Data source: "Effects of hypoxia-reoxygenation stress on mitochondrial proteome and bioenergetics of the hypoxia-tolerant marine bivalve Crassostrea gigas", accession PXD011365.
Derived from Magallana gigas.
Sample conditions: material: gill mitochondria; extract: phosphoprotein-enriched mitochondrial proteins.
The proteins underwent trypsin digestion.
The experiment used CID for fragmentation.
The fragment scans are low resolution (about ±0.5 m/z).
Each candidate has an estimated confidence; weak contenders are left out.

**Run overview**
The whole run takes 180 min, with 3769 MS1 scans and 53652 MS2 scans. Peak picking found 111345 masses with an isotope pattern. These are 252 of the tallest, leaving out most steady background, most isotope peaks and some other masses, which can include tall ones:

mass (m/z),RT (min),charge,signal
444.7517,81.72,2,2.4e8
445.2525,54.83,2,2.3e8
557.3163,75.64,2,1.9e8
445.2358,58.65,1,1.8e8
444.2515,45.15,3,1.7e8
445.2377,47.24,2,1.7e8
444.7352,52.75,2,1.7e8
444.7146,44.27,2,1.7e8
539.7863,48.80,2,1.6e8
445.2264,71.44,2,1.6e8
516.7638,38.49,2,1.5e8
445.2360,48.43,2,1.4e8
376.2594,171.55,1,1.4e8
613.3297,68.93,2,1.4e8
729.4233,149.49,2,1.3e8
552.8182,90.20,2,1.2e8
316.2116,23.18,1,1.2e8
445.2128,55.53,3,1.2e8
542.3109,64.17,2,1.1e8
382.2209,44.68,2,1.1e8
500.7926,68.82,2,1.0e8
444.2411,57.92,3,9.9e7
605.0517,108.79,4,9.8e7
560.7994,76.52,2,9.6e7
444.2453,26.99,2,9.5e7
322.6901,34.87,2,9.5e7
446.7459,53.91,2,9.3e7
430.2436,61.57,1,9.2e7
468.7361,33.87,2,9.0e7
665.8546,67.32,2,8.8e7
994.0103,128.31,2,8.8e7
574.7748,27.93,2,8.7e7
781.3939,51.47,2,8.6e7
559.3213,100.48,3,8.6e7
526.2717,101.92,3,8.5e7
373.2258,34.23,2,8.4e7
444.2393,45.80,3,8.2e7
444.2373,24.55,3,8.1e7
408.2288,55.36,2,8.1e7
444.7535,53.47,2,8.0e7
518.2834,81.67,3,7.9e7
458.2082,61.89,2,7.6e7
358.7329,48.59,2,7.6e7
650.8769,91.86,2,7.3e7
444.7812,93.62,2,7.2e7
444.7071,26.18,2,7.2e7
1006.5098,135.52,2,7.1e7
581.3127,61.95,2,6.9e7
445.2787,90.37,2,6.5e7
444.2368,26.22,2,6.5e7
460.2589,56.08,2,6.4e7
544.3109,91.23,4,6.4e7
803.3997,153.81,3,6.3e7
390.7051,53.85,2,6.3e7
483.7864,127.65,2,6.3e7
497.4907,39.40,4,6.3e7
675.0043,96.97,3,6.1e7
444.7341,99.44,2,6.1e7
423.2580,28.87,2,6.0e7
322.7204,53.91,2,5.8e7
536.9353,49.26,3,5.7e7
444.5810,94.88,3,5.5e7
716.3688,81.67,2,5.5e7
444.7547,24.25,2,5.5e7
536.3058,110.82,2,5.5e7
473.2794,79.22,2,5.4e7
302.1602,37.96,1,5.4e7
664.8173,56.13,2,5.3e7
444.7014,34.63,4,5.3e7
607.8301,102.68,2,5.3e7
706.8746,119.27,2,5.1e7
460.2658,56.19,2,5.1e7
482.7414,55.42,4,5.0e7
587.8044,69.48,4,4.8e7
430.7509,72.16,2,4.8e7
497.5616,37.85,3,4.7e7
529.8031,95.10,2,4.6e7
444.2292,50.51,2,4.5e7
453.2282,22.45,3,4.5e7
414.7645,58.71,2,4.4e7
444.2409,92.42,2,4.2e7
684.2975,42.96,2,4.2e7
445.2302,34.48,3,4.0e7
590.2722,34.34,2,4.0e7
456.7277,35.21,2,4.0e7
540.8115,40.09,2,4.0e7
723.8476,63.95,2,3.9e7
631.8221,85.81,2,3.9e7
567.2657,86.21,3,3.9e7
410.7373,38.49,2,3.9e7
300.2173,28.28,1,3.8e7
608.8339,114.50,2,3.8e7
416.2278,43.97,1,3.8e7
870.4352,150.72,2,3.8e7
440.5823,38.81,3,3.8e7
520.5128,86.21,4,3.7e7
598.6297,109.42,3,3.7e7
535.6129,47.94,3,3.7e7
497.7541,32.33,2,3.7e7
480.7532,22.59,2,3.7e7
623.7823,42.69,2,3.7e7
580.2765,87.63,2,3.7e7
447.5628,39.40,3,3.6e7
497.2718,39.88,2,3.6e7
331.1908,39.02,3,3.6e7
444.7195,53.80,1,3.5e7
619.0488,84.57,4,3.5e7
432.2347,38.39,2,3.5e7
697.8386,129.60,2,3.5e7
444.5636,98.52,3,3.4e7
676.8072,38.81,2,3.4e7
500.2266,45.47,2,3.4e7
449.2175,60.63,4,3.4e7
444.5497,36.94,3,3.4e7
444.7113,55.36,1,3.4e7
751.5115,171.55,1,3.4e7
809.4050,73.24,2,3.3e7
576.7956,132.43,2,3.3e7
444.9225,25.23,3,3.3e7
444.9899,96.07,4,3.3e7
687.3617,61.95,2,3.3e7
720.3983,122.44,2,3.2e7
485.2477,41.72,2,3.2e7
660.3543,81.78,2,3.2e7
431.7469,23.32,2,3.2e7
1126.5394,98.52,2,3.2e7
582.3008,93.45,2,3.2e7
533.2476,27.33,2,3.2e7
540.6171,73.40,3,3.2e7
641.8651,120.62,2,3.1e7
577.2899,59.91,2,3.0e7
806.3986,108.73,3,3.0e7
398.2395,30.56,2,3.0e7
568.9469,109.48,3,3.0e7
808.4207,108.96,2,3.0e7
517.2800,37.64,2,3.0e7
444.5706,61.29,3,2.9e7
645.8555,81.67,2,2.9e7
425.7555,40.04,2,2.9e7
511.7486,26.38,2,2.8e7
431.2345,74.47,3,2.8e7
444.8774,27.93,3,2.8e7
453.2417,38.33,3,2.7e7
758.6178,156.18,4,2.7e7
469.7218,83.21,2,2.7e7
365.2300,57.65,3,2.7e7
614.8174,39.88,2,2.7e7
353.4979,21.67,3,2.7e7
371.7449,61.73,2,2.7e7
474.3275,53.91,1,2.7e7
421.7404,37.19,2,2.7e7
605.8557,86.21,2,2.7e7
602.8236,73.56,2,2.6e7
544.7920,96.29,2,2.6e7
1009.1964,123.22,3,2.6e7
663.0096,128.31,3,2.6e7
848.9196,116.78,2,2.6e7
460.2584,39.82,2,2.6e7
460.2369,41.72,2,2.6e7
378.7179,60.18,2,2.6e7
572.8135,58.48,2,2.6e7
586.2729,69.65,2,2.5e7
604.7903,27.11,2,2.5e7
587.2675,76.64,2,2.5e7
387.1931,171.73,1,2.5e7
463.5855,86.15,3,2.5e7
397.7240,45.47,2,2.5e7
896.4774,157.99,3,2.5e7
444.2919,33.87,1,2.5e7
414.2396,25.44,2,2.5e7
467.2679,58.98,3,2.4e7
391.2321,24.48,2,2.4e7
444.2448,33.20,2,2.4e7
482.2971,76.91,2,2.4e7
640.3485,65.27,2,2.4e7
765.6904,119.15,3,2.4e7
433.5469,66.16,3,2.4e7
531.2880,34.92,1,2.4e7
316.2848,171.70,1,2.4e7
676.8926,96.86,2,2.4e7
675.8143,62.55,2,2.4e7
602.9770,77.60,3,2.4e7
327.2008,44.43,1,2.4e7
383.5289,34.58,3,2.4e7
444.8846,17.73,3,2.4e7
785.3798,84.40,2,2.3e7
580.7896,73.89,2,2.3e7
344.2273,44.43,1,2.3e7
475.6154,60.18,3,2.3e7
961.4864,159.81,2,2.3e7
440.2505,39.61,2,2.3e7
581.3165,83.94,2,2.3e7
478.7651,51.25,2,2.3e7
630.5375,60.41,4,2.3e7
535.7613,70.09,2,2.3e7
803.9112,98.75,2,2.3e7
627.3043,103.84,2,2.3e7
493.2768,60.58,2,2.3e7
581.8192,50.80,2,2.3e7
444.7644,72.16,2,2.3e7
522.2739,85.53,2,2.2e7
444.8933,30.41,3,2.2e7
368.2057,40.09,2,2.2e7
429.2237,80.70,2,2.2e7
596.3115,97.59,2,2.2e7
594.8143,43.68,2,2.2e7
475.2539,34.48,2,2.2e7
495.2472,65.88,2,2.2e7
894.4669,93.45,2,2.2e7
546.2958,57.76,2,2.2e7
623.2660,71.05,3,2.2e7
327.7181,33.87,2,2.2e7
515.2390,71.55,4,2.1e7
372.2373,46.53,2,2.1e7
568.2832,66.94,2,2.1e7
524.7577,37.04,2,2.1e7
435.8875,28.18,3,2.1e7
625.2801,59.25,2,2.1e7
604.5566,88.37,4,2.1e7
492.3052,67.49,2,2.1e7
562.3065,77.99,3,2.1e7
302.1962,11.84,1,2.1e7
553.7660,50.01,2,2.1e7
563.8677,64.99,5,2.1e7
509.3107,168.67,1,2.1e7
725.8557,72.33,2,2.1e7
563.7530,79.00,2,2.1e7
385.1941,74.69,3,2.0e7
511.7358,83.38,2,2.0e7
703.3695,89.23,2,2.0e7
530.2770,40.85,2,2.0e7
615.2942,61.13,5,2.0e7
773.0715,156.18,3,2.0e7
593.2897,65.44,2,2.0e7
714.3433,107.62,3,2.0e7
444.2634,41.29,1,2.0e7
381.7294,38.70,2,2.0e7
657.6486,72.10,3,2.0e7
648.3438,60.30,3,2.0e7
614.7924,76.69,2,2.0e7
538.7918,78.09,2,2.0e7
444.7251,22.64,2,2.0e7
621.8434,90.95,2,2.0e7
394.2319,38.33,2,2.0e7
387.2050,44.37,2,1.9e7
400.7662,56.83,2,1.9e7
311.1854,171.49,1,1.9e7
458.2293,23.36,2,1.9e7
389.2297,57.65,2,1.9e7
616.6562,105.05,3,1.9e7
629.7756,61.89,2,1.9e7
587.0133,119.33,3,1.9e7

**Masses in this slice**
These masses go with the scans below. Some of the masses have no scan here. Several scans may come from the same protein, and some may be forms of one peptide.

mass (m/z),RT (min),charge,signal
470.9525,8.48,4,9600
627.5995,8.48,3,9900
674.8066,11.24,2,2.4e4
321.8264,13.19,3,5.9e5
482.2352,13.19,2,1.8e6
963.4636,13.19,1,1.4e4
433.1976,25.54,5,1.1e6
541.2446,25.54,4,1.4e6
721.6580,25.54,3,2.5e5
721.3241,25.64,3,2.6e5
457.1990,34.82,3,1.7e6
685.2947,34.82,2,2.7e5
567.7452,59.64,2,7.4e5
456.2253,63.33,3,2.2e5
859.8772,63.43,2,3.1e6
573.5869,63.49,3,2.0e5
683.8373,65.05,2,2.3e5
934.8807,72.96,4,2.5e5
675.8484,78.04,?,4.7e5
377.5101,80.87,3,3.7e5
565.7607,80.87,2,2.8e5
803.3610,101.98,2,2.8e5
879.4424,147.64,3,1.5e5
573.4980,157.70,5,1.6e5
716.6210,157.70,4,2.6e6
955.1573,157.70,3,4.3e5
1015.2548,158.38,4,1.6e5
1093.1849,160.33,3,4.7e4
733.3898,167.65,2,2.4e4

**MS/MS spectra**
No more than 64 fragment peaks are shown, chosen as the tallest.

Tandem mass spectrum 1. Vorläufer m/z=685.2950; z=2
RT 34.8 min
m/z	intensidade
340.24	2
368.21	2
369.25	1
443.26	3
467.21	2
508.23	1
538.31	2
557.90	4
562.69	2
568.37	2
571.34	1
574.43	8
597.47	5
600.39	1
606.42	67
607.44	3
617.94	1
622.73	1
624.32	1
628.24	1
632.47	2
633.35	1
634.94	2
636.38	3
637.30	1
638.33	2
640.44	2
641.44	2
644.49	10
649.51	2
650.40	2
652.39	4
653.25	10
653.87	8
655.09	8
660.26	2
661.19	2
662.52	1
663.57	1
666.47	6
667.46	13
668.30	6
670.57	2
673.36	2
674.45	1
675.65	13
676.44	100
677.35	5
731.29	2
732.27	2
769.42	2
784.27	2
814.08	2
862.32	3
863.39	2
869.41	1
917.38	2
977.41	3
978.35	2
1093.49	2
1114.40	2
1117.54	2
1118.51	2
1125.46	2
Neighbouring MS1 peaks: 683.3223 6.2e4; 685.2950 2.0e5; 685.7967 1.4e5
Top hit: ASPHDM[+15.9949]FSNYGK
ID confidence: 0.99
Source protein: Histidine kinase/HSP90-like ATPase domain-containing protein (A0A8W8LXQ1, Magallana gigas)
Explained peaks: 862.32 (y7), 977.41 (y8 +D), 1114.40 (y9 +H), 557.90 (y9(2+)), 606.42 (y10(2+) +P), 676.44 (parent-18(2+)), 863.39 (y7+i), 978.35 (y8+i)

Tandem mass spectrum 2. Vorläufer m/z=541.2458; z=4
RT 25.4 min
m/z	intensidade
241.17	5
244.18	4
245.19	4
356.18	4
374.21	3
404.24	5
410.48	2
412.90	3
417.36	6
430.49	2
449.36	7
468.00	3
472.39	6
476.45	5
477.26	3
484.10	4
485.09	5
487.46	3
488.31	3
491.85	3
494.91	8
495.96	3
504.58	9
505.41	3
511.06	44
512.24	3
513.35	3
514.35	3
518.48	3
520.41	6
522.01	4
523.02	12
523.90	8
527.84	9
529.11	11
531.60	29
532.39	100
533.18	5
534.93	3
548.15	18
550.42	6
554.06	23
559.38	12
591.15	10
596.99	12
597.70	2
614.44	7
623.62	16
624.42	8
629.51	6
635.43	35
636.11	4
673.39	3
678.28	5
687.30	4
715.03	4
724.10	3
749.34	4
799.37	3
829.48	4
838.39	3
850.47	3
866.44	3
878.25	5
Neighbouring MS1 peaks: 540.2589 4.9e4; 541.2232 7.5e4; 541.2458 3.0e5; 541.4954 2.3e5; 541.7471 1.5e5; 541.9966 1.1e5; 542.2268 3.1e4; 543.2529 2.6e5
Top hit: EEDEEGKVEEEKDEDKPK
ID confidence: 0.99
Source protein: Histidine kinase/HSP90-like ATPase domain-containing protein (A0A8W8LXQ1, Magallana gigas)
Explained peaks: 494.91 (y8(2+)), 623.62 (y10(2+) +EE), 511.06 (y13(3+) +GKV), 554.06 (y14(3+) +E), 596.99 (y15(3+) +E), 635.43 (y16(3+) +D), 374.21 (b3 +EED), 523.02 (b9(2+)), 548.15 (y14-18(3+)), 559.38 (y9(2+) or b14(3+))

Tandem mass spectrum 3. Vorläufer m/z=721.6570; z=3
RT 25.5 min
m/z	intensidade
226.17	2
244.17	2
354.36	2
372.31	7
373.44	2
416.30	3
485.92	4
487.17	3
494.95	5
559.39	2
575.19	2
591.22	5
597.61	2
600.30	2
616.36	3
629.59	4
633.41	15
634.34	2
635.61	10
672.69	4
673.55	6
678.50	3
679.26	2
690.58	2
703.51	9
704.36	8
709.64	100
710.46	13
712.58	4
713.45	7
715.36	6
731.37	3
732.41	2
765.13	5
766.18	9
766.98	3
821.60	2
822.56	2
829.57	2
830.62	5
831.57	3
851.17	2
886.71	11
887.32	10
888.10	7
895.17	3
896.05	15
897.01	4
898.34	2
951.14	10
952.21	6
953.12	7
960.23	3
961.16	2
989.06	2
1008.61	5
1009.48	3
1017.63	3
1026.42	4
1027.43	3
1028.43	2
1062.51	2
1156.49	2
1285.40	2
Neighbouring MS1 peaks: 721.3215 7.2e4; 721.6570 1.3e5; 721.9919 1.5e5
Top hit: EEDEEGKVEEEKDEDKPK at M+1
ID confidence: 0.99
Source protein: Histidine kinase/HSP90-like ATPase domain-containing protein (A0A8W8LXQ1, Magallana gigas)
Explained peaks: 372.31 (y3 +KPK), 487.17 (y4 +D), 616.36 (y5 +E), 731.37 (y6 +D), 494.95 (y8(2+) +EK), 673.55 (y11(2+) +VEE), 766.18 (y13(2+) +GK), 830.62 (y14(2+) +E), 895.17 (y15(2+) +E), 635.61 (y16(3+) +D), 896.05 (b15(2+)), 1156.49 (b10-18), 951.14 (b16-18(2+)), 886.71 (b15-18(2+) or y15-17(2+)), 373.44 (y3+i), 732.41 (y6+i)

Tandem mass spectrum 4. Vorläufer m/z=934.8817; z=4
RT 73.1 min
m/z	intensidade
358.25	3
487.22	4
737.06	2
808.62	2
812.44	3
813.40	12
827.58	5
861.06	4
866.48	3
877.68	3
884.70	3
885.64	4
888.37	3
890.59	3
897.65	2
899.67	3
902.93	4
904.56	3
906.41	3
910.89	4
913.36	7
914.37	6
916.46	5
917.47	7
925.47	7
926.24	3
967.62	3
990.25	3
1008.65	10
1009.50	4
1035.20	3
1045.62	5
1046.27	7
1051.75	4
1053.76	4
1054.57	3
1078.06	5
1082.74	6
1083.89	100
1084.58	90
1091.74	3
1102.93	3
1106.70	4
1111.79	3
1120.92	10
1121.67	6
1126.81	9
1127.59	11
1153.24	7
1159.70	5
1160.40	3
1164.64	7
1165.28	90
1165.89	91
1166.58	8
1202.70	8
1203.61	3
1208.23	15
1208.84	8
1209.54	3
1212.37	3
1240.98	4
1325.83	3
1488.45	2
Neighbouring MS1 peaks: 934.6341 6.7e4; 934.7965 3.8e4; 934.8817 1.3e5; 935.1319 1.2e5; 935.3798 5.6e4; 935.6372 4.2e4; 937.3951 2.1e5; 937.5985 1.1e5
Top hit: IEDEPEDEEAVEEDKPEEVGDEDEDDKESEEK at M+1
ID confidence: 0.90
Source protein: a variant or close relative of Histidine kinase/HSP90-like ATPase domain-containing protein (A0A8W8LXQ1, Magallana gigas)
Explained peaks: 1325.83 (y23(2+)), 1008.65 (y26(3+) +DEE), 1083.89 (y28(3+) +PE), 1165.28 (y30(3+) +DE), 1208.23 (y31(3+) +E), 358.25 (b3 +IED), 487.22 (b4 +E), 1106.70 (b19(2+)), 1120.92 (y29-18(3+)), 1126.81 (y29(3+) or b20-17(2+))

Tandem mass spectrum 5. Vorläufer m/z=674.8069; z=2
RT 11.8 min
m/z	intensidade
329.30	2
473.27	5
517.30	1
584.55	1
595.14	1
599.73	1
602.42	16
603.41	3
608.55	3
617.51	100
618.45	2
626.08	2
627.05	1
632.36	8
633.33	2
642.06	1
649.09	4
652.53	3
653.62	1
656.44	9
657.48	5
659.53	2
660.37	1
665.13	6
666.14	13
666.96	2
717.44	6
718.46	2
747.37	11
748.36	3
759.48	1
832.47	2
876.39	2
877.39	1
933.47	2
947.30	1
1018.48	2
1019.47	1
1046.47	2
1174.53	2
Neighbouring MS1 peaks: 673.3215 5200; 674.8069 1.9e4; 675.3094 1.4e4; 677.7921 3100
Top hit: DGSRTDDEAVQR
ID confidence: 0.99
Source protein: Histidine kinase/HSP90-like ATPase domain-containing protein (A0A8W8LXQ1, Magallana gigas)
Explained peaks: 473.27 (y4), 602.42 (y5 +E), 717.44 (y6 +D), 617.51 (y11(2+)), 632.36 (b6), 747.37 (b7 +D), 876.39 (b8 +E), 1046.47 (b10 +AV), 1174.53 (b11 +Q), 608.55 (y11-18(2+)), 666.14 (parent-18(2+)), 603.41 (y5+i), 633.33 (b6+i), 718.46 (y6+i), 748.36 (b7+i), 877.39 (b8+i)

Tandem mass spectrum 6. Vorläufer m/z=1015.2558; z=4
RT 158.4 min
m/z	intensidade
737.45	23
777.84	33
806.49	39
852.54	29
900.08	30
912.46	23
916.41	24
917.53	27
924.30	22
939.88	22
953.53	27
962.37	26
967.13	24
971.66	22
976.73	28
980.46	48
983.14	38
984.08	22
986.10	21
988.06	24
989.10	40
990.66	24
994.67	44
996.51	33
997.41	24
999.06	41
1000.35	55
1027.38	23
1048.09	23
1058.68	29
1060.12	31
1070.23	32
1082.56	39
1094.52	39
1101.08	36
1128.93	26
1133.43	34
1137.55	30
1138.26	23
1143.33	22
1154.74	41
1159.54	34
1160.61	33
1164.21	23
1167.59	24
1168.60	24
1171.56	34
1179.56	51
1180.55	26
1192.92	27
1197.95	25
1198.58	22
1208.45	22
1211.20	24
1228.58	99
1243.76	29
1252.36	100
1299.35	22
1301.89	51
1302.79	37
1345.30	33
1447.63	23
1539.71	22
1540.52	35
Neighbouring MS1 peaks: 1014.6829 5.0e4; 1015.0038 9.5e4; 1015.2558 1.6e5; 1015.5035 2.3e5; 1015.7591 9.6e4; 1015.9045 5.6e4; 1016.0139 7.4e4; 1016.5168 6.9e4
Top hit: VEANADDQIAKDLAVVMFETATLRSGFALQDSAGFAER at M+1
ID confidence: 0.75
Next best: VEAN[+0.9840]ADDQIAKDLAVVMFETATLRSGFALQDSAGFAER, probability 0.10
Source protein: Histidine kinase/HSP90-like ATPase domain-containing protein (A0A8W8LXQ1, Magallana gigas)
Explained peaks (first sequence): 737.45 (y7), 852.54 (y8 +D), 980.46 (y9 +Q), 806.49 (y15(2+)), 1027.38 (b10), 1301.89 (b24(2+)), 1345.30 (b25(2+) +S), 916.41 (b26(3+) +G), 1447.63 (b27(2+) +F), 989.10 (b28(3+) +A), 1539.71 (b29(2+) +L), 1179.56 (b34(3+)), 1228.58 (b35(3+) +F), 990.66 (y19-18(2+)), 962.37 (y9-18 or y27-18(3+)), 1137.55 (y21(2+) or b11-18)

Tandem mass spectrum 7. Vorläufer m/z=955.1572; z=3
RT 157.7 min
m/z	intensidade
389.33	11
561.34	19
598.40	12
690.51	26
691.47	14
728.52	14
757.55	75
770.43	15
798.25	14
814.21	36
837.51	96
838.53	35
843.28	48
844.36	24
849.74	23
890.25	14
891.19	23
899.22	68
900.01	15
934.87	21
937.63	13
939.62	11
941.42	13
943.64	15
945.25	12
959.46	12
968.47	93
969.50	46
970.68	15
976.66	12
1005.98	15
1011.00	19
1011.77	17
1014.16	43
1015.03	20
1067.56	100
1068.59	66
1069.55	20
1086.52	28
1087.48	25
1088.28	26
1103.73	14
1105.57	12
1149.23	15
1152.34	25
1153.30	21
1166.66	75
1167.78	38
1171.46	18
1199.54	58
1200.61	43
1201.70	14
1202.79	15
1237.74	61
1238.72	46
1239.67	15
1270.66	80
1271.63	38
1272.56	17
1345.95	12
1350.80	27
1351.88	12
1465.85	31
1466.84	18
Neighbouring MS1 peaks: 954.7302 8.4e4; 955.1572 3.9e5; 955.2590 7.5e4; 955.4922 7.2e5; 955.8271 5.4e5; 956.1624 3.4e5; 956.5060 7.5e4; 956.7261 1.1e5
Top hit: SRVEANADDQIAKDLAVVMFETATLR
ID confidence: 0.99
Source protein: Histidine kinase/HSP90-like ATPase domain-containing protein (A0A8W8LXQ1, Magallana gigas)
Explained peaks: 389.33 (y3 +TLR), 561.34 (y5 +TA), 690.51 (y6 +E), 837.51 (y7 +F), 968.47 (y8 +M), 1067.56 (y9 +V), 1166.66 (y10 +V), 1237.74 (y11 +A), 1350.80 (y12 +L), 1465.85 (y13 +D), 1011.00 (y18(2+)), 728.52 (b7), 1086.52 (b10 +DDQ), 1199.54 (b11 +I), 1270.66 (b12 +A), 757.55 (b14(2+) +KD), 814.21 (b15(2+) +L), 849.74 (b16(2+) +A), 899.22 (b17(2+) +V), 1014.16 (b19(2+) +VM), 1202.79 (b22(2+) +FET), 941.42 (b9-17), 939.62 (b18-18(2+)), 1152.34 (b21(2+) or y21-18(2+)), 691.47 (y6+i), 838.53 (y7+i), 969.50 (y8+i), 1167.78 (y10+i), 1200.61 (b11+i), 1238.72 (y11+i), 1271.63 (b12+i), 1351.88 (y12+i), 1466.84 (y13+i)

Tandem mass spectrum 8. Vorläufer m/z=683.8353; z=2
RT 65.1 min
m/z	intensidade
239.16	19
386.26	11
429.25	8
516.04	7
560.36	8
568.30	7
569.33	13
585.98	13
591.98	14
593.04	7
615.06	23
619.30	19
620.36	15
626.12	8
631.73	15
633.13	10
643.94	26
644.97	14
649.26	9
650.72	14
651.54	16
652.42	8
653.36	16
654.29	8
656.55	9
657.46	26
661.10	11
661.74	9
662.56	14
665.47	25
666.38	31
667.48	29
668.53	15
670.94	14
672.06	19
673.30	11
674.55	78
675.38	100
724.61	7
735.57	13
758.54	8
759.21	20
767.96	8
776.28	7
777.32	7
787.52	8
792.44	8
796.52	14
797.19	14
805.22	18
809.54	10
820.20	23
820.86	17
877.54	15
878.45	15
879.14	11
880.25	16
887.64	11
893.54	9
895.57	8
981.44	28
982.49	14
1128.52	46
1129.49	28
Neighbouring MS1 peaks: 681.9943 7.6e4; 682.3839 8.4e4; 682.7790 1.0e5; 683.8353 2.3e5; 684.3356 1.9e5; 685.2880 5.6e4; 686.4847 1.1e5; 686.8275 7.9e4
Top hit: THFTAEGEVTFK
ID confidence: 0.90
Source protein: Histidine kinase/HSP90-like ATPase domain-containing protein (A0A8W8LXQ1, Magallana gigas)
Explained peaks: 809.54 (y7), 880.25 (y8 +A), 981.44 (y9 +T), 1128.52 (y10 +F), 239.16 (b2 +TH), 386.26 (b3 +F), 674.55 (parent-18(2+)), 982.49 (y9+i), 1129.49 (y10+i)

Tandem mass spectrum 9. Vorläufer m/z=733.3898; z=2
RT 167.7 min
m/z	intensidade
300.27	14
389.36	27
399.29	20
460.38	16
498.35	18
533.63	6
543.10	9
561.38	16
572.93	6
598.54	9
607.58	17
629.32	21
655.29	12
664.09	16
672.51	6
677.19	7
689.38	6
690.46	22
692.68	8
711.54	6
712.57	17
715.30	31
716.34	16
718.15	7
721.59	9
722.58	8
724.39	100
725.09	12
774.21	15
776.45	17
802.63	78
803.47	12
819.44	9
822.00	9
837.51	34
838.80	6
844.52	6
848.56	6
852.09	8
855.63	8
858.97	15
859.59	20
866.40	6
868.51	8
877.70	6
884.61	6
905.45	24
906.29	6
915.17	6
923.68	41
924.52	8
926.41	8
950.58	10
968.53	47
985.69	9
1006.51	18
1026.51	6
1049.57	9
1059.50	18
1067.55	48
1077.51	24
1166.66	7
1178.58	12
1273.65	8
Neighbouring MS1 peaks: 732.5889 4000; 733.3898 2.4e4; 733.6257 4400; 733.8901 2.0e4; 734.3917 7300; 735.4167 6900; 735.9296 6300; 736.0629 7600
Against scan 7, the neutral mass is about 1397.68 Da lighter. Recurring here: scan 7's y3, y5, y6, y7, y8, y9 and y10.
Top hit: DLAVVMFETATLR
ID confidence: 0.99
Source protein: Histidine kinase/HSP90-like ATPase domain-containing protein (A0A8W8LXQ1, Magallana gigas)
Explained peaks: 389.36 (y3 +TLR), 460.38 (y4 +A), 561.38 (y5 +T), 690.46 (y6 +E), 837.51 (y7 +F), 968.53 (y8 +M), 1067.55 (y9 +V), 1166.66 (y10 +V), 300.27 (b3 +DLA), 399.29 (b4 +V), 498.35 (b5 +V), 629.32 (b6 +M), 776.45 (b7 +F), 905.45 (b8 +E), 1006.51 (b9 +T), 1077.51 (b10 +A), 1178.58 (b11 +T), 672.51 (y6-18), 819.44 (y7-18), 1059.50 (b10-18), 1273.65 (b12-18), 1049.57 (y9-18 or a10), 724.39 (parent-18(2+)), 906.29 (b8+i)

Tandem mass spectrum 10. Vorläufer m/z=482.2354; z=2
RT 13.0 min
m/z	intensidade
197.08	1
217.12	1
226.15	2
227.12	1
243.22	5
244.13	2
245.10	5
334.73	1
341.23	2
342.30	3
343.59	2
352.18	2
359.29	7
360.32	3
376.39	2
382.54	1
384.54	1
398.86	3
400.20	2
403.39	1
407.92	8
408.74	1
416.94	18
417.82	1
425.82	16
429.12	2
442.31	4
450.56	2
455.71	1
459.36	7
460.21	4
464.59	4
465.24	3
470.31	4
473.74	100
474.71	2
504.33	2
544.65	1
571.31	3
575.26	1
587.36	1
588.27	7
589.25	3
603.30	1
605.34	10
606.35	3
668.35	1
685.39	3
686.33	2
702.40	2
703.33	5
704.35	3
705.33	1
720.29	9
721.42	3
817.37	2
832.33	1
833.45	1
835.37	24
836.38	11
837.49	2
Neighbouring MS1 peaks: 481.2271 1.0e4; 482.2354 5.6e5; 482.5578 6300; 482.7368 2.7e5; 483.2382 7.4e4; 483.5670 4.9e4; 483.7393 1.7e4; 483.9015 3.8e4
Top hit: KDDTKDEL
ID confidence: 0.99
Source protein: Histidine kinase/HSP90-like ATPase domain-containing protein (A0A8W8LXQ1, Magallana gigas)
Explained peaks: 504.33 (y4), 605.34 (y5 +T), 720.29 (y6 +D), 835.37 (y7 +D), 460.21 (b4), 416.94 (b7(2+) +KDE), 243.22 (y2-18), 817.37 (y7-18), 341.23 (b3-18), 571.31 (b5-17), 685.39 (b6-18), 606.35 (y5+i), 721.42 (y6+i), 836.38 (y7+i)

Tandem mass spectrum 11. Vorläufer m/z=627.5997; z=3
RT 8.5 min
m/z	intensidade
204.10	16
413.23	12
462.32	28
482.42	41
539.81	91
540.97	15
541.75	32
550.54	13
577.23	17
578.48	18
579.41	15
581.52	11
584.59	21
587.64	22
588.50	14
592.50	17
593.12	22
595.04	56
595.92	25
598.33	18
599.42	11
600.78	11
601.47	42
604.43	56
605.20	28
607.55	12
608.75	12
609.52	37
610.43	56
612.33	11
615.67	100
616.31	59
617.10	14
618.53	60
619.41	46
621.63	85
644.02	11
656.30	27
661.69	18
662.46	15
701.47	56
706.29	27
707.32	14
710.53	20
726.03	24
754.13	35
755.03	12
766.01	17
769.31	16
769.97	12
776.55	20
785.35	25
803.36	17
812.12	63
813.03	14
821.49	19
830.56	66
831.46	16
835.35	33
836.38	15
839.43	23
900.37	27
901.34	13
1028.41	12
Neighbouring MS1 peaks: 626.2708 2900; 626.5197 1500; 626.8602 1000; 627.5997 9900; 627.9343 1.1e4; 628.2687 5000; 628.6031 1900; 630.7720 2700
Top hit: EEATKDEDKEEDEEGK
ID confidence: 0.99
Source protein: Histidine kinase/HSP90-like ATPase domain-containing protein (A0A8W8LXQ1, Magallana gigas)
Explained peaks: 204.10 (y2 +GK), 462.32 (y4 +EE), 577.23 (y5 +D), 706.29 (y6 +E), 835.35 (y7 +E), 482.42 (y8(2+) +K), 539.81 (y9(2+) +D), 604.43 (y10(2+) +E), 661.69 (y11(2+) +D), 726.03 (y12(2+) +K), 776.55 (y13(2+) +T), 812.12 (y14(2+) +A), 541.75 (y14(3+)), 803.36 (b7), 710.53 (b12(2+)), 839.43 (b14(2+) +EE), 413.23 (b4-18), 656.30 (b6-18), 785.35 (b7-18), 644.02 (b11-18(2+)), 701.47 (b12-18(2+)), 766.01 (b13-18(2+)), 830.56 (b14-18(2+)), 621.63 (parent-18(3+)), 707.32 (y6+i), 836.38 (y7+i)

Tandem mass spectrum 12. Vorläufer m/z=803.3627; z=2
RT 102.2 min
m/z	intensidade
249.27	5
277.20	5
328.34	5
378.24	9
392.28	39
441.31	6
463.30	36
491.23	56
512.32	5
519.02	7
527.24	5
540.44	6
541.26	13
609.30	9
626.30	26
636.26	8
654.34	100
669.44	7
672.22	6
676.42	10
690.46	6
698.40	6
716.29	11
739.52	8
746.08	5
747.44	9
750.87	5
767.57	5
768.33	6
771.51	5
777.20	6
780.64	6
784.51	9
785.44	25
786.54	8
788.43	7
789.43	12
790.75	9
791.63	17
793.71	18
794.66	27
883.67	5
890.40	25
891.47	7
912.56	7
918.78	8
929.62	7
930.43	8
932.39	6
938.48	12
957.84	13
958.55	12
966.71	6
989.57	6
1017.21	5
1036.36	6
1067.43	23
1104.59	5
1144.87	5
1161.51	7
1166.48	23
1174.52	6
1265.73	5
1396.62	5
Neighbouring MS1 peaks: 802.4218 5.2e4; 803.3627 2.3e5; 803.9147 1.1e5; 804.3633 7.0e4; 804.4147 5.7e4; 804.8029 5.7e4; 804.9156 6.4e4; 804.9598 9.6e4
Top hit: ADEEGDVTLEDDIGK
ID confidence: 0.90
Source protein: Histidine kinase/HSP90-like ATPase domain-containing protein (A0A8W8LXQ1, Magallana gigas)
Explained peaks: 676.42 (y6), 789.43 (y7 +L), 890.40 (y8 +T), 989.57 (y9 +V), 1104.59 (y10 +D), 1161.51 (y11 +G), 716.29 (b7), 930.43 (b9 +TL), 1174.52 (b11 +ED), 771.51 (y7-18), 698.40 (b7-18), 912.56 (b9-18), 794.66 (parent-18(2+)), 891.47 (y8+i)

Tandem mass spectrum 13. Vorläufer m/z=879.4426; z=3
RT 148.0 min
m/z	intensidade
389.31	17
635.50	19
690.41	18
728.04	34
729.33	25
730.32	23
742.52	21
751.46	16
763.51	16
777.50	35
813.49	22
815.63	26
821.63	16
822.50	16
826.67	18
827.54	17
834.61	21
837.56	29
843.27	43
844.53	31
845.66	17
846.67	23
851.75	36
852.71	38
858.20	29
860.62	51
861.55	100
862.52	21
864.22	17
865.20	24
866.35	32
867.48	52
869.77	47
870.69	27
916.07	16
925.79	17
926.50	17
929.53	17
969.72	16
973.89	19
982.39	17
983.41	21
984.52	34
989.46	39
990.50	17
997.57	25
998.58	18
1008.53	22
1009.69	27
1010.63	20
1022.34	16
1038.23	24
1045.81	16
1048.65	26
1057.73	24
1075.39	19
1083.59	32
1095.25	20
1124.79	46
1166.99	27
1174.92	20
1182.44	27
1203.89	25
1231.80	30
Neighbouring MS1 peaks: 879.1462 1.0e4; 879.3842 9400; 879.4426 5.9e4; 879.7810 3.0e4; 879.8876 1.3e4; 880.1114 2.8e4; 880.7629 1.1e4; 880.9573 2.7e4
Relative to scan 7, the neutral mass is about 227.14 Da lighter. Recurring here: that scan's y3, y6 and y7.
Top hit: VEANADDQIAKDLAVVM[+15.9949]FETATLR
ID confidence: 0.90
Source protein: Histidine kinase/HSP90-like ATPase domain-containing protein (A0A8W8LXQ1, Magallana gigas)
Explained peaks: 389.31 (y3 +TLR), 690.41 (y6 +ETA), 837.56 (y7 +F), 984.52 (y8 +M[+15.9949]), 1083.59 (y9 +V), 846.67 (y23(3+)), 843.27 (b8), 728.04 (b14(2+)), 777.50 (b15(2+) +V), 973.89 (b18(2+) +VM[+15.9949]F), 1124.79 (b21(2+) +ETA), 1231.80 (b23(2+) +TL)

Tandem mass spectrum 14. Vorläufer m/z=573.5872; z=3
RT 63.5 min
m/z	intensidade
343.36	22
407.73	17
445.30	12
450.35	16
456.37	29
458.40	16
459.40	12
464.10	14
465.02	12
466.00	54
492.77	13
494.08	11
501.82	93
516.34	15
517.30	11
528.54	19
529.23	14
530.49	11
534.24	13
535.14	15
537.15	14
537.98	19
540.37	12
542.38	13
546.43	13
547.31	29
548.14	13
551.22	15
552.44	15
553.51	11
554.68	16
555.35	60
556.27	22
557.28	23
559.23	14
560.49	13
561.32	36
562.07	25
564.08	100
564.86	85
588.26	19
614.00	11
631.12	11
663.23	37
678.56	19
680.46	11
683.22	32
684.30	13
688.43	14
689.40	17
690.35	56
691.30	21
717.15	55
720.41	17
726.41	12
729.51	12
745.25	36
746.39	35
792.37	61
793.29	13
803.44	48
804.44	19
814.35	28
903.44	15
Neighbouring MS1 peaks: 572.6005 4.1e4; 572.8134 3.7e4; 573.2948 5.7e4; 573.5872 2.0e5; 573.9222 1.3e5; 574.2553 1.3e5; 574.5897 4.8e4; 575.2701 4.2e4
Top hit: TEEVEEPLEEEEEK
ID confidence: 0.99
Source protein: Histidine kinase/HSP90-like ATPase domain-containing protein (A0A8W8LXQ1, Magallana gigas)
Explained peaks: 534.24 (y4), 663.23 (y5 +E), 792.37 (y6 +E), 501.82 (y8(2+) +PL), 680.46 (y11(2+) +VEE), 745.25 (y12(2+) +E), 588.26 (b5), 717.15 (b6 +E), 814.35 (b7 +P), 407.73 (b7(2+)), 793.29 (y6+i)

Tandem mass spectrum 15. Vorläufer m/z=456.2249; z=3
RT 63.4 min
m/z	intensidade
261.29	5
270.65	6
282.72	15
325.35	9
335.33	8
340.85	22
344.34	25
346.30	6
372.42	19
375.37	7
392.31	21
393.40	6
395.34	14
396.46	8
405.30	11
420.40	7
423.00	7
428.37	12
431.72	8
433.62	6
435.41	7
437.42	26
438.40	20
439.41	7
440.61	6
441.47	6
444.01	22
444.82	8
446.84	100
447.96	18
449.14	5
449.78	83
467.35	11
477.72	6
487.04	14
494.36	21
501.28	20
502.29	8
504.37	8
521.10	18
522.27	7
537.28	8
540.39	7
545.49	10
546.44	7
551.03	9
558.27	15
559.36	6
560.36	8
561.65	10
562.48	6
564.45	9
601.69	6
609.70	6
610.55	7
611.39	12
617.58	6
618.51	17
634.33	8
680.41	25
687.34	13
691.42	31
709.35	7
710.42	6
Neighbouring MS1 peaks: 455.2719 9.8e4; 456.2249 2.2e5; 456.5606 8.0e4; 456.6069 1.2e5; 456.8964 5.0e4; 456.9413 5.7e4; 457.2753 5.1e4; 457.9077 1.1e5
Top hit: THFTAEGEVTFK
ID confidence: 0.99
Source protein: Histidine kinase/HSP90-like ATPase domain-containing protein (A0A8W8LXQ1, Magallana gigas)
Explained peaks: 395.34 (y3 +TFK), 494.36 (y4 +V), 680.41 (y6 +GE), 340.85 (y6(2+)), 405.30 (y7(2+) +E), 558.27 (b5), 687.34 (b6 +E), 344.34 (b6(2+)), 437.42 (b8(2+) +GE), 487.04 (b9(2+) +V), 537.28 (b10(2+) +T), 335.33 (b6-18(2+)), 428.37 (b8-18(2+)), 559.36 (b5+i)

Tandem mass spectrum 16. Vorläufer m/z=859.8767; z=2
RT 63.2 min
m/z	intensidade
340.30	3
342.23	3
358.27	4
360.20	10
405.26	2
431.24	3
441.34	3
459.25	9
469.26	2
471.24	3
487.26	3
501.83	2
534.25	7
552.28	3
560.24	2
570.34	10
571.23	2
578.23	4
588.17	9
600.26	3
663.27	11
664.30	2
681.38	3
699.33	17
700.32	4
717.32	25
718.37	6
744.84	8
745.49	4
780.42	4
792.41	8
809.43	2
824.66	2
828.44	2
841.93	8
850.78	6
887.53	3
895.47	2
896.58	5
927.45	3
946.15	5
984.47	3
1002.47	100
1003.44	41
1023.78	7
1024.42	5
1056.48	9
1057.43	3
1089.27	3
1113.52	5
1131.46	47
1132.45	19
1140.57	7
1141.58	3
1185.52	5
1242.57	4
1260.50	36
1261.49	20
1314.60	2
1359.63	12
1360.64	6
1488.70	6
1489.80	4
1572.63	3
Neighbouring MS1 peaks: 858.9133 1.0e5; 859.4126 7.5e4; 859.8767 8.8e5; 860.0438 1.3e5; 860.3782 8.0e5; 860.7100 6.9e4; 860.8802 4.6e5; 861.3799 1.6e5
Same neutral mass as scan 14, in a different charge state and at about the same time. Recurring here: scan 14's b5, b6, y4, y5, y6, y8(2+) and y12(2+).
Top hit: TEEVEEPLEEEEEK
ID confidence: 0.99
Source protein: Histidine kinase/HSP90-like ATPase domain-containing protein (A0A8W8LXQ1, Magallana gigas)
Explained peaks: 405.26 (y3 +EEK), 534.25 (y4 +E), 663.27 (y5 +E), 792.41 (y6 +E), 1002.47 (y8 +PL), 501.83 (y8(2+)), 1131.46 (y9 +E), 1260.50 (y10 +E), 1359.63 (y11 +V), 1488.70 (y12 +E), 744.84 (y12(2+)), 809.43 (y13(2+) +E), 360.20 (b3 +TEE), 459.25 (b4 +V), 588.17 (b5 +E), 717.32 (b6 +E), 927.45 (b8 +PL), 1056.48 (b9 +E), 1185.52 (b10 +E), 1314.60 (b11 +E), 1572.63 (b13 +EE), 984.47 (y8-18), 1113.52 (y9-18), 1242.57 (y10-18), 342.23 (b3-18), 441.34 (b4-18), 570.34 (b5-18), 699.33 (b6-18), 431.24 (a4), 560.24 (a5), 664.30 (y5+i), 718.37 (b6+i), 1003.44 (y8+i), 1057.43 (b9+i), 1132.45 (y9+i), 1261.49 (y10+i), 1360.64 (y11+i), 1489.80 (y12+i)

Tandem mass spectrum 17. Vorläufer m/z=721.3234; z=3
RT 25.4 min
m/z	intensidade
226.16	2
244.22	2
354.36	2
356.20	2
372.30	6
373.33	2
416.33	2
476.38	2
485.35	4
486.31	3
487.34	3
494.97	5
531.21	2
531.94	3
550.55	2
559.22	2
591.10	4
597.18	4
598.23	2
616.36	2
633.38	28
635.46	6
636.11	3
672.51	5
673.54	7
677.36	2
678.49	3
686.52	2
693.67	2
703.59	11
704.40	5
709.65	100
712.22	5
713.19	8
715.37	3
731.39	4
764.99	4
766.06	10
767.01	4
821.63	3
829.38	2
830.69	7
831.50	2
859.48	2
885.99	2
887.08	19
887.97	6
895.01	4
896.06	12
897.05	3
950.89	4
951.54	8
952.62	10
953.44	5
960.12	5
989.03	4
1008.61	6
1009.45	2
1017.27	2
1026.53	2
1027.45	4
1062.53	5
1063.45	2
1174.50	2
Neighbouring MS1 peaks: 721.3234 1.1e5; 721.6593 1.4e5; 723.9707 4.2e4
Top hit: EEDEEGKVEEEKDEDKPK
ID confidence: 0.99
Source protein: Histidine kinase/HSP90-like ATPase domain-containing protein (A0A8W8LXQ1, Magallana gigas)
Explained peaks: 372.30 (y3 +KPK), 616.36 (y5 +ED), 731.39 (y6 +D), 859.48 (y7 +K), 673.54 (y11(2+)), 766.06 (y13(2+) +GK), 830.69 (y14(2+) +E), 895.01 (y15(2+) +E), 952.62 (y16(2+) +D), 1174.50 (b10), 896.06 (b15(2+)), 960.12 (b16(2+) +K), 356.20 (b3-18), 1027.45 (b9-18), 887.08 (b15-18(2+)), 373.33 (y3+i)

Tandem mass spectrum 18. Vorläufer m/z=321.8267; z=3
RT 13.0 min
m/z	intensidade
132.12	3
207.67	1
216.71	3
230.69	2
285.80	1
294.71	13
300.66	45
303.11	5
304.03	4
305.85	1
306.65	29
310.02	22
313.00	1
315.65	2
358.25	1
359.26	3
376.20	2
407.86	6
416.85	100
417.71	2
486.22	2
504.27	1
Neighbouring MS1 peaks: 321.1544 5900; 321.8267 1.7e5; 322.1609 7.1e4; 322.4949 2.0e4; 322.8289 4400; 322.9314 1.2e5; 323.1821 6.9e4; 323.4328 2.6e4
Top hit: KDDTKDEL
ID confidence: 0.98
Source protein: Histidine kinase/HSP90-like ATPase domain-containing protein (A0A8W8LXQ1, Magallana gigas)
Explained peaks: 132.12 (y1 +L), 504.27 (y4 +KDE), 303.11 (y5(2+) +T), 359.26 (b3 +KDD), 230.69 (b4(2+) +T), 294.71 (b5(2+) +K), 416.85 (b7(2+) +DE), 407.86 (b7-18(2+))

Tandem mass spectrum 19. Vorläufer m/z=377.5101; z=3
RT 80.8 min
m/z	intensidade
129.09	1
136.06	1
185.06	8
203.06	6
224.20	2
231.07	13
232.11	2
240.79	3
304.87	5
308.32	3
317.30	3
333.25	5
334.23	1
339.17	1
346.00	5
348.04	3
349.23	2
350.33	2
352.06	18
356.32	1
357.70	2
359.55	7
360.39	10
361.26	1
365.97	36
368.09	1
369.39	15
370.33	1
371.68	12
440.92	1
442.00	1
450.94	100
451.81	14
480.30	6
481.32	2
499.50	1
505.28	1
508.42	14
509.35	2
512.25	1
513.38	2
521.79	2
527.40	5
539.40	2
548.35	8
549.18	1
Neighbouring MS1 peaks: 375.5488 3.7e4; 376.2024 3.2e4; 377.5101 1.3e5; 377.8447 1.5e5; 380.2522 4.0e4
Top hit: DDYEKFWK
ID confidence: 0.99
Source protein: Histidine kinase/HSP90-like ATPase domain-containing protein (A0A8W8LXQ1, Magallana gigas)
Explained peaks: 333.25 (y2 +WK), 480.30 (y3 +F), 304.87 (y4(2+) +K), 369.39 (y5(2+) +E), 450.94 (y6(2+) +Y), 508.42 (y7(2+) +D), 231.07 (b2 +DD), 360.39 (y5-18(2+)), 317.30 (b5-18(2+)), 203.06 (a2), 365.97 (a3), 371.68 (parent-18(3+)), 481.32 (y3+i)

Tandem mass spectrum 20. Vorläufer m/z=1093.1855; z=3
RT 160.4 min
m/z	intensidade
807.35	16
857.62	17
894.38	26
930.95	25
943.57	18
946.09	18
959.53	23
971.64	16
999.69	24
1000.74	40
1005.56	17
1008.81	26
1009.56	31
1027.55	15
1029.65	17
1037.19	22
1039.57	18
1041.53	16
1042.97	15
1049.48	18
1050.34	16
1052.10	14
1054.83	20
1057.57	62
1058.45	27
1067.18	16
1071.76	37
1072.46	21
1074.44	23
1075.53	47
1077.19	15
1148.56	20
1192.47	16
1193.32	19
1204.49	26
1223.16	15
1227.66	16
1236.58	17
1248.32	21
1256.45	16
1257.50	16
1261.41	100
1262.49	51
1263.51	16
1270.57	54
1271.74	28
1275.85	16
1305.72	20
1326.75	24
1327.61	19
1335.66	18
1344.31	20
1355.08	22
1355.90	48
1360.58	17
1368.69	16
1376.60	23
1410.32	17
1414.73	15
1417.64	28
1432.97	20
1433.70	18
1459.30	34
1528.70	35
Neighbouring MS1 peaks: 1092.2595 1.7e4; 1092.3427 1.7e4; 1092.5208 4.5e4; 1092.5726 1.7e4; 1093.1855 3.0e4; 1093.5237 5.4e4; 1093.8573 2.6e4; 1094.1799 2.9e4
Top hit: LGEAHSQTEM[+15.9949]SDLIGQFGVGFYSSFLVADR
ID confidence: 0.90
Source protein: Histidine kinase/HSP90-like ATPase domain-containing protein (A0A8W8LXQ1, Magallana gigas)
Explained peaks: 807.35 (y7), 894.38 (y8 +S), 1057.57 (y9 +Y), 1204.49 (y10 +F), 1261.41 (y11 +G), 1360.58 (y12 +V), 1417.64 (y13 +G), 1528.70 (b14), 857.62 (b16(2+) +GQ), 930.95 (b17(2+) +F), 959.53 (b18(2+) +G), 1008.81 (b19(2+) +V), 1192.47 (b22(2+) +GFY), 1459.30 (b27(2+)), 1270.57 (b24-18(2+)), 1058.45 (y9+i), 1262.49 (y11+i)

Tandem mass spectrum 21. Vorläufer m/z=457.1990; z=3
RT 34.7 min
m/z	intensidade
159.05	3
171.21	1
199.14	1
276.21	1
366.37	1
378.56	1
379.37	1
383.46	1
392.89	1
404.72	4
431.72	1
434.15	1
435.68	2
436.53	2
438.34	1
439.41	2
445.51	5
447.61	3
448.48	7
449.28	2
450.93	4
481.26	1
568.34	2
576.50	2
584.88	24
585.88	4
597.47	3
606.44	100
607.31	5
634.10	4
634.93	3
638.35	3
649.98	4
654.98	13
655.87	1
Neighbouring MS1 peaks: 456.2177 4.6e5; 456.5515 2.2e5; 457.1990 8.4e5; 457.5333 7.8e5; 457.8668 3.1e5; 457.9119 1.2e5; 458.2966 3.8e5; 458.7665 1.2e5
Top hit: ASPHDM[+15.9949]FSNYGK
ID confidence: 0.99
Source protein: Histidine kinase/HSP90-like ATPase domain-containing protein (A0A8W8LXQ1, Magallana gigas)
Explained peaks: 568.34 (y5), 606.44 (y10(2+)), 649.98 (y11(2+) +S), 159.05 (b2 +AS), 654.98 (b6), 655.87 (b6+i)

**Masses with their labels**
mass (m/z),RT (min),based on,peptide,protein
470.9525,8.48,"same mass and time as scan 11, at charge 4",EEATKDEDKEEDEEGK,Histidine kinase/HSP90-like ATPase domain-containing protein (A0A8W8LXQ1)
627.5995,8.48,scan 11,EEATKDEDKEEDEEGK,Histidine kinase/HSP90-like ATPase domain-containing protein (A0A8W8LXQ1)
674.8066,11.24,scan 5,DGSRTDDEAVQR,Histidine kinase/HSP90-like ATPase domain-containing protein (A0A8W8LXQ1)
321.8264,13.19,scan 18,KDDTKDEL,Histidine kinase/HSP90-like ATPase domain-containing protein (A0A8W8LXQ1)
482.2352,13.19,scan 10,KDDTKDEL,Histidine kinase/HSP90-like ATPase domain-containing protein (A0A8W8LXQ1)
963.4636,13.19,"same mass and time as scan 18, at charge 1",KDDTKDEL,Histidine kinase/HSP90-like ATPase domain-containing protein (A0A8W8LXQ1)
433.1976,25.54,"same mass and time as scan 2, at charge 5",EEDEEGKVEEEKDEDKPK,Histidine kinase/HSP90-like ATPase domain-containing protein (A0A8W8LXQ1)
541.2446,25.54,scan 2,EEDEEGKVEEEKDEDKPK,Histidine kinase/HSP90-like ATPase domain-containing protein (A0A8W8LXQ1)
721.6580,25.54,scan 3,EEDEEGKVEEEKDEDKPK at M+1,Histidine kinase/HSP90-like ATPase domain-containing protein (A0A8W8LXQ1)
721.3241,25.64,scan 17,EEDEEGKVEEEKDEDKPK,Histidine kinase/HSP90-like ATPase domain-containing protein (A0A8W8LXQ1)
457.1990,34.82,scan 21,ASPHDM[+15.9949]FSNYGK,Histidine kinase/HSP90-like ATPase domain-containing protein (A0A8W8LXQ1)
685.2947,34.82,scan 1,ASPHDM[+15.9949]FSNYGK,Histidine kinase/HSP90-like ATPase domain-containing protein (A0A8W8LXQ1)
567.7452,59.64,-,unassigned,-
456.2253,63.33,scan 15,THFTAEGEVTFK,Histidine kinase/HSP90-like ATPase domain-containing protein (A0A8W8LXQ1)
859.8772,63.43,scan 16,TEEVEEPLEEEEEK,Histidine kinase/HSP90-like ATPase domain-containing protein (A0A8W8LXQ1)
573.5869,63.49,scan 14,TEEVEEPLEEEEEK,Histidine kinase/HSP90-like ATPase domain-containing protein (A0A8W8LXQ1)
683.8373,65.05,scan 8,THFTAEGEVTFK,Histidine kinase/HSP90-like ATPase domain-containing protein (A0A8W8LXQ1)
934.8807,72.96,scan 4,IEDEPEDEEAVEEDKPEEVGDEDEDDKESEEK at M+1,a variant or close relative of Histidine kinase/HSP90-like ATPase domain-containing protein (A0A8W8LXQ1)
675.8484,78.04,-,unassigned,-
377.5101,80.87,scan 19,DDYEKFWK,Histidine kinase/HSP90-like ATPase domain-containing protein (A0A8W8LXQ1)
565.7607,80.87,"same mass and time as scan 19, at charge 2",DDYEKFWK,Histidine kinase/HSP90-like ATPase domain-containing protein (A0A8W8LXQ1)
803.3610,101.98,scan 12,ADEEGDVTLEDDIGK,Histidine kinase/HSP90-like ATPase domain-containing protein (A0A8W8LXQ1)
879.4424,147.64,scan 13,VEANADDQIAKDLAVVM[+15.9949]FETATLR,Histidine kinase/HSP90-like ATPase domain-containing protein (A0A8W8LXQ1)
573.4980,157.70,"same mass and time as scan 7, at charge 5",SRVEANADDQIAKDLAVVMFETATLR,Histidine kinase/HSP90-like ATPase domain-containing protein (A0A8W8LXQ1)
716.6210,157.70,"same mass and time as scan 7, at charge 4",SRVEANADDQIAKDLAVVMFETATLR,Histidine kinase/HSP90-like ATPase domain-containing protein (A0A8W8LXQ1)
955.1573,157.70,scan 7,SRVEANADDQIAKDLAVVMFETATLR,Histidine kinase/HSP90-like ATPase domain-containing protein (A0A8W8LXQ1)
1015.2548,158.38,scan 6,VEANADDQIAKDLAVVMFETATLRSGFALQDSAGFAER at M+1 (uncertain),Histidine kinase/HSP90-like ATPase domain-containing protein (A0A8W8LXQ1)
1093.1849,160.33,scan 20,LGEAHSQTEM[+15.9949]SDLIGQFGVGFYSSFLVADR,Histidine kinase/HSP90-like ATPase domain-containing protein (A0A8W8LXQ1)
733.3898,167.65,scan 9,DLAVVMFETATLR,Histidine kinase/HSP90-like ATPase domain-containing protein (A0A8W8LXQ1)

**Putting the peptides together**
- Scans 1, 2, 3, 4, 5, 6, 7, 8, 9, 10, 11, 12, 13, 14, 15, 16, 17, 18, 19, 20 and 21: 15 peptides of Histidine kinase/HSP90-like ATPase domain-containing protein (A0A8W8LXQ1, Magallana gigas) or of its close relatives.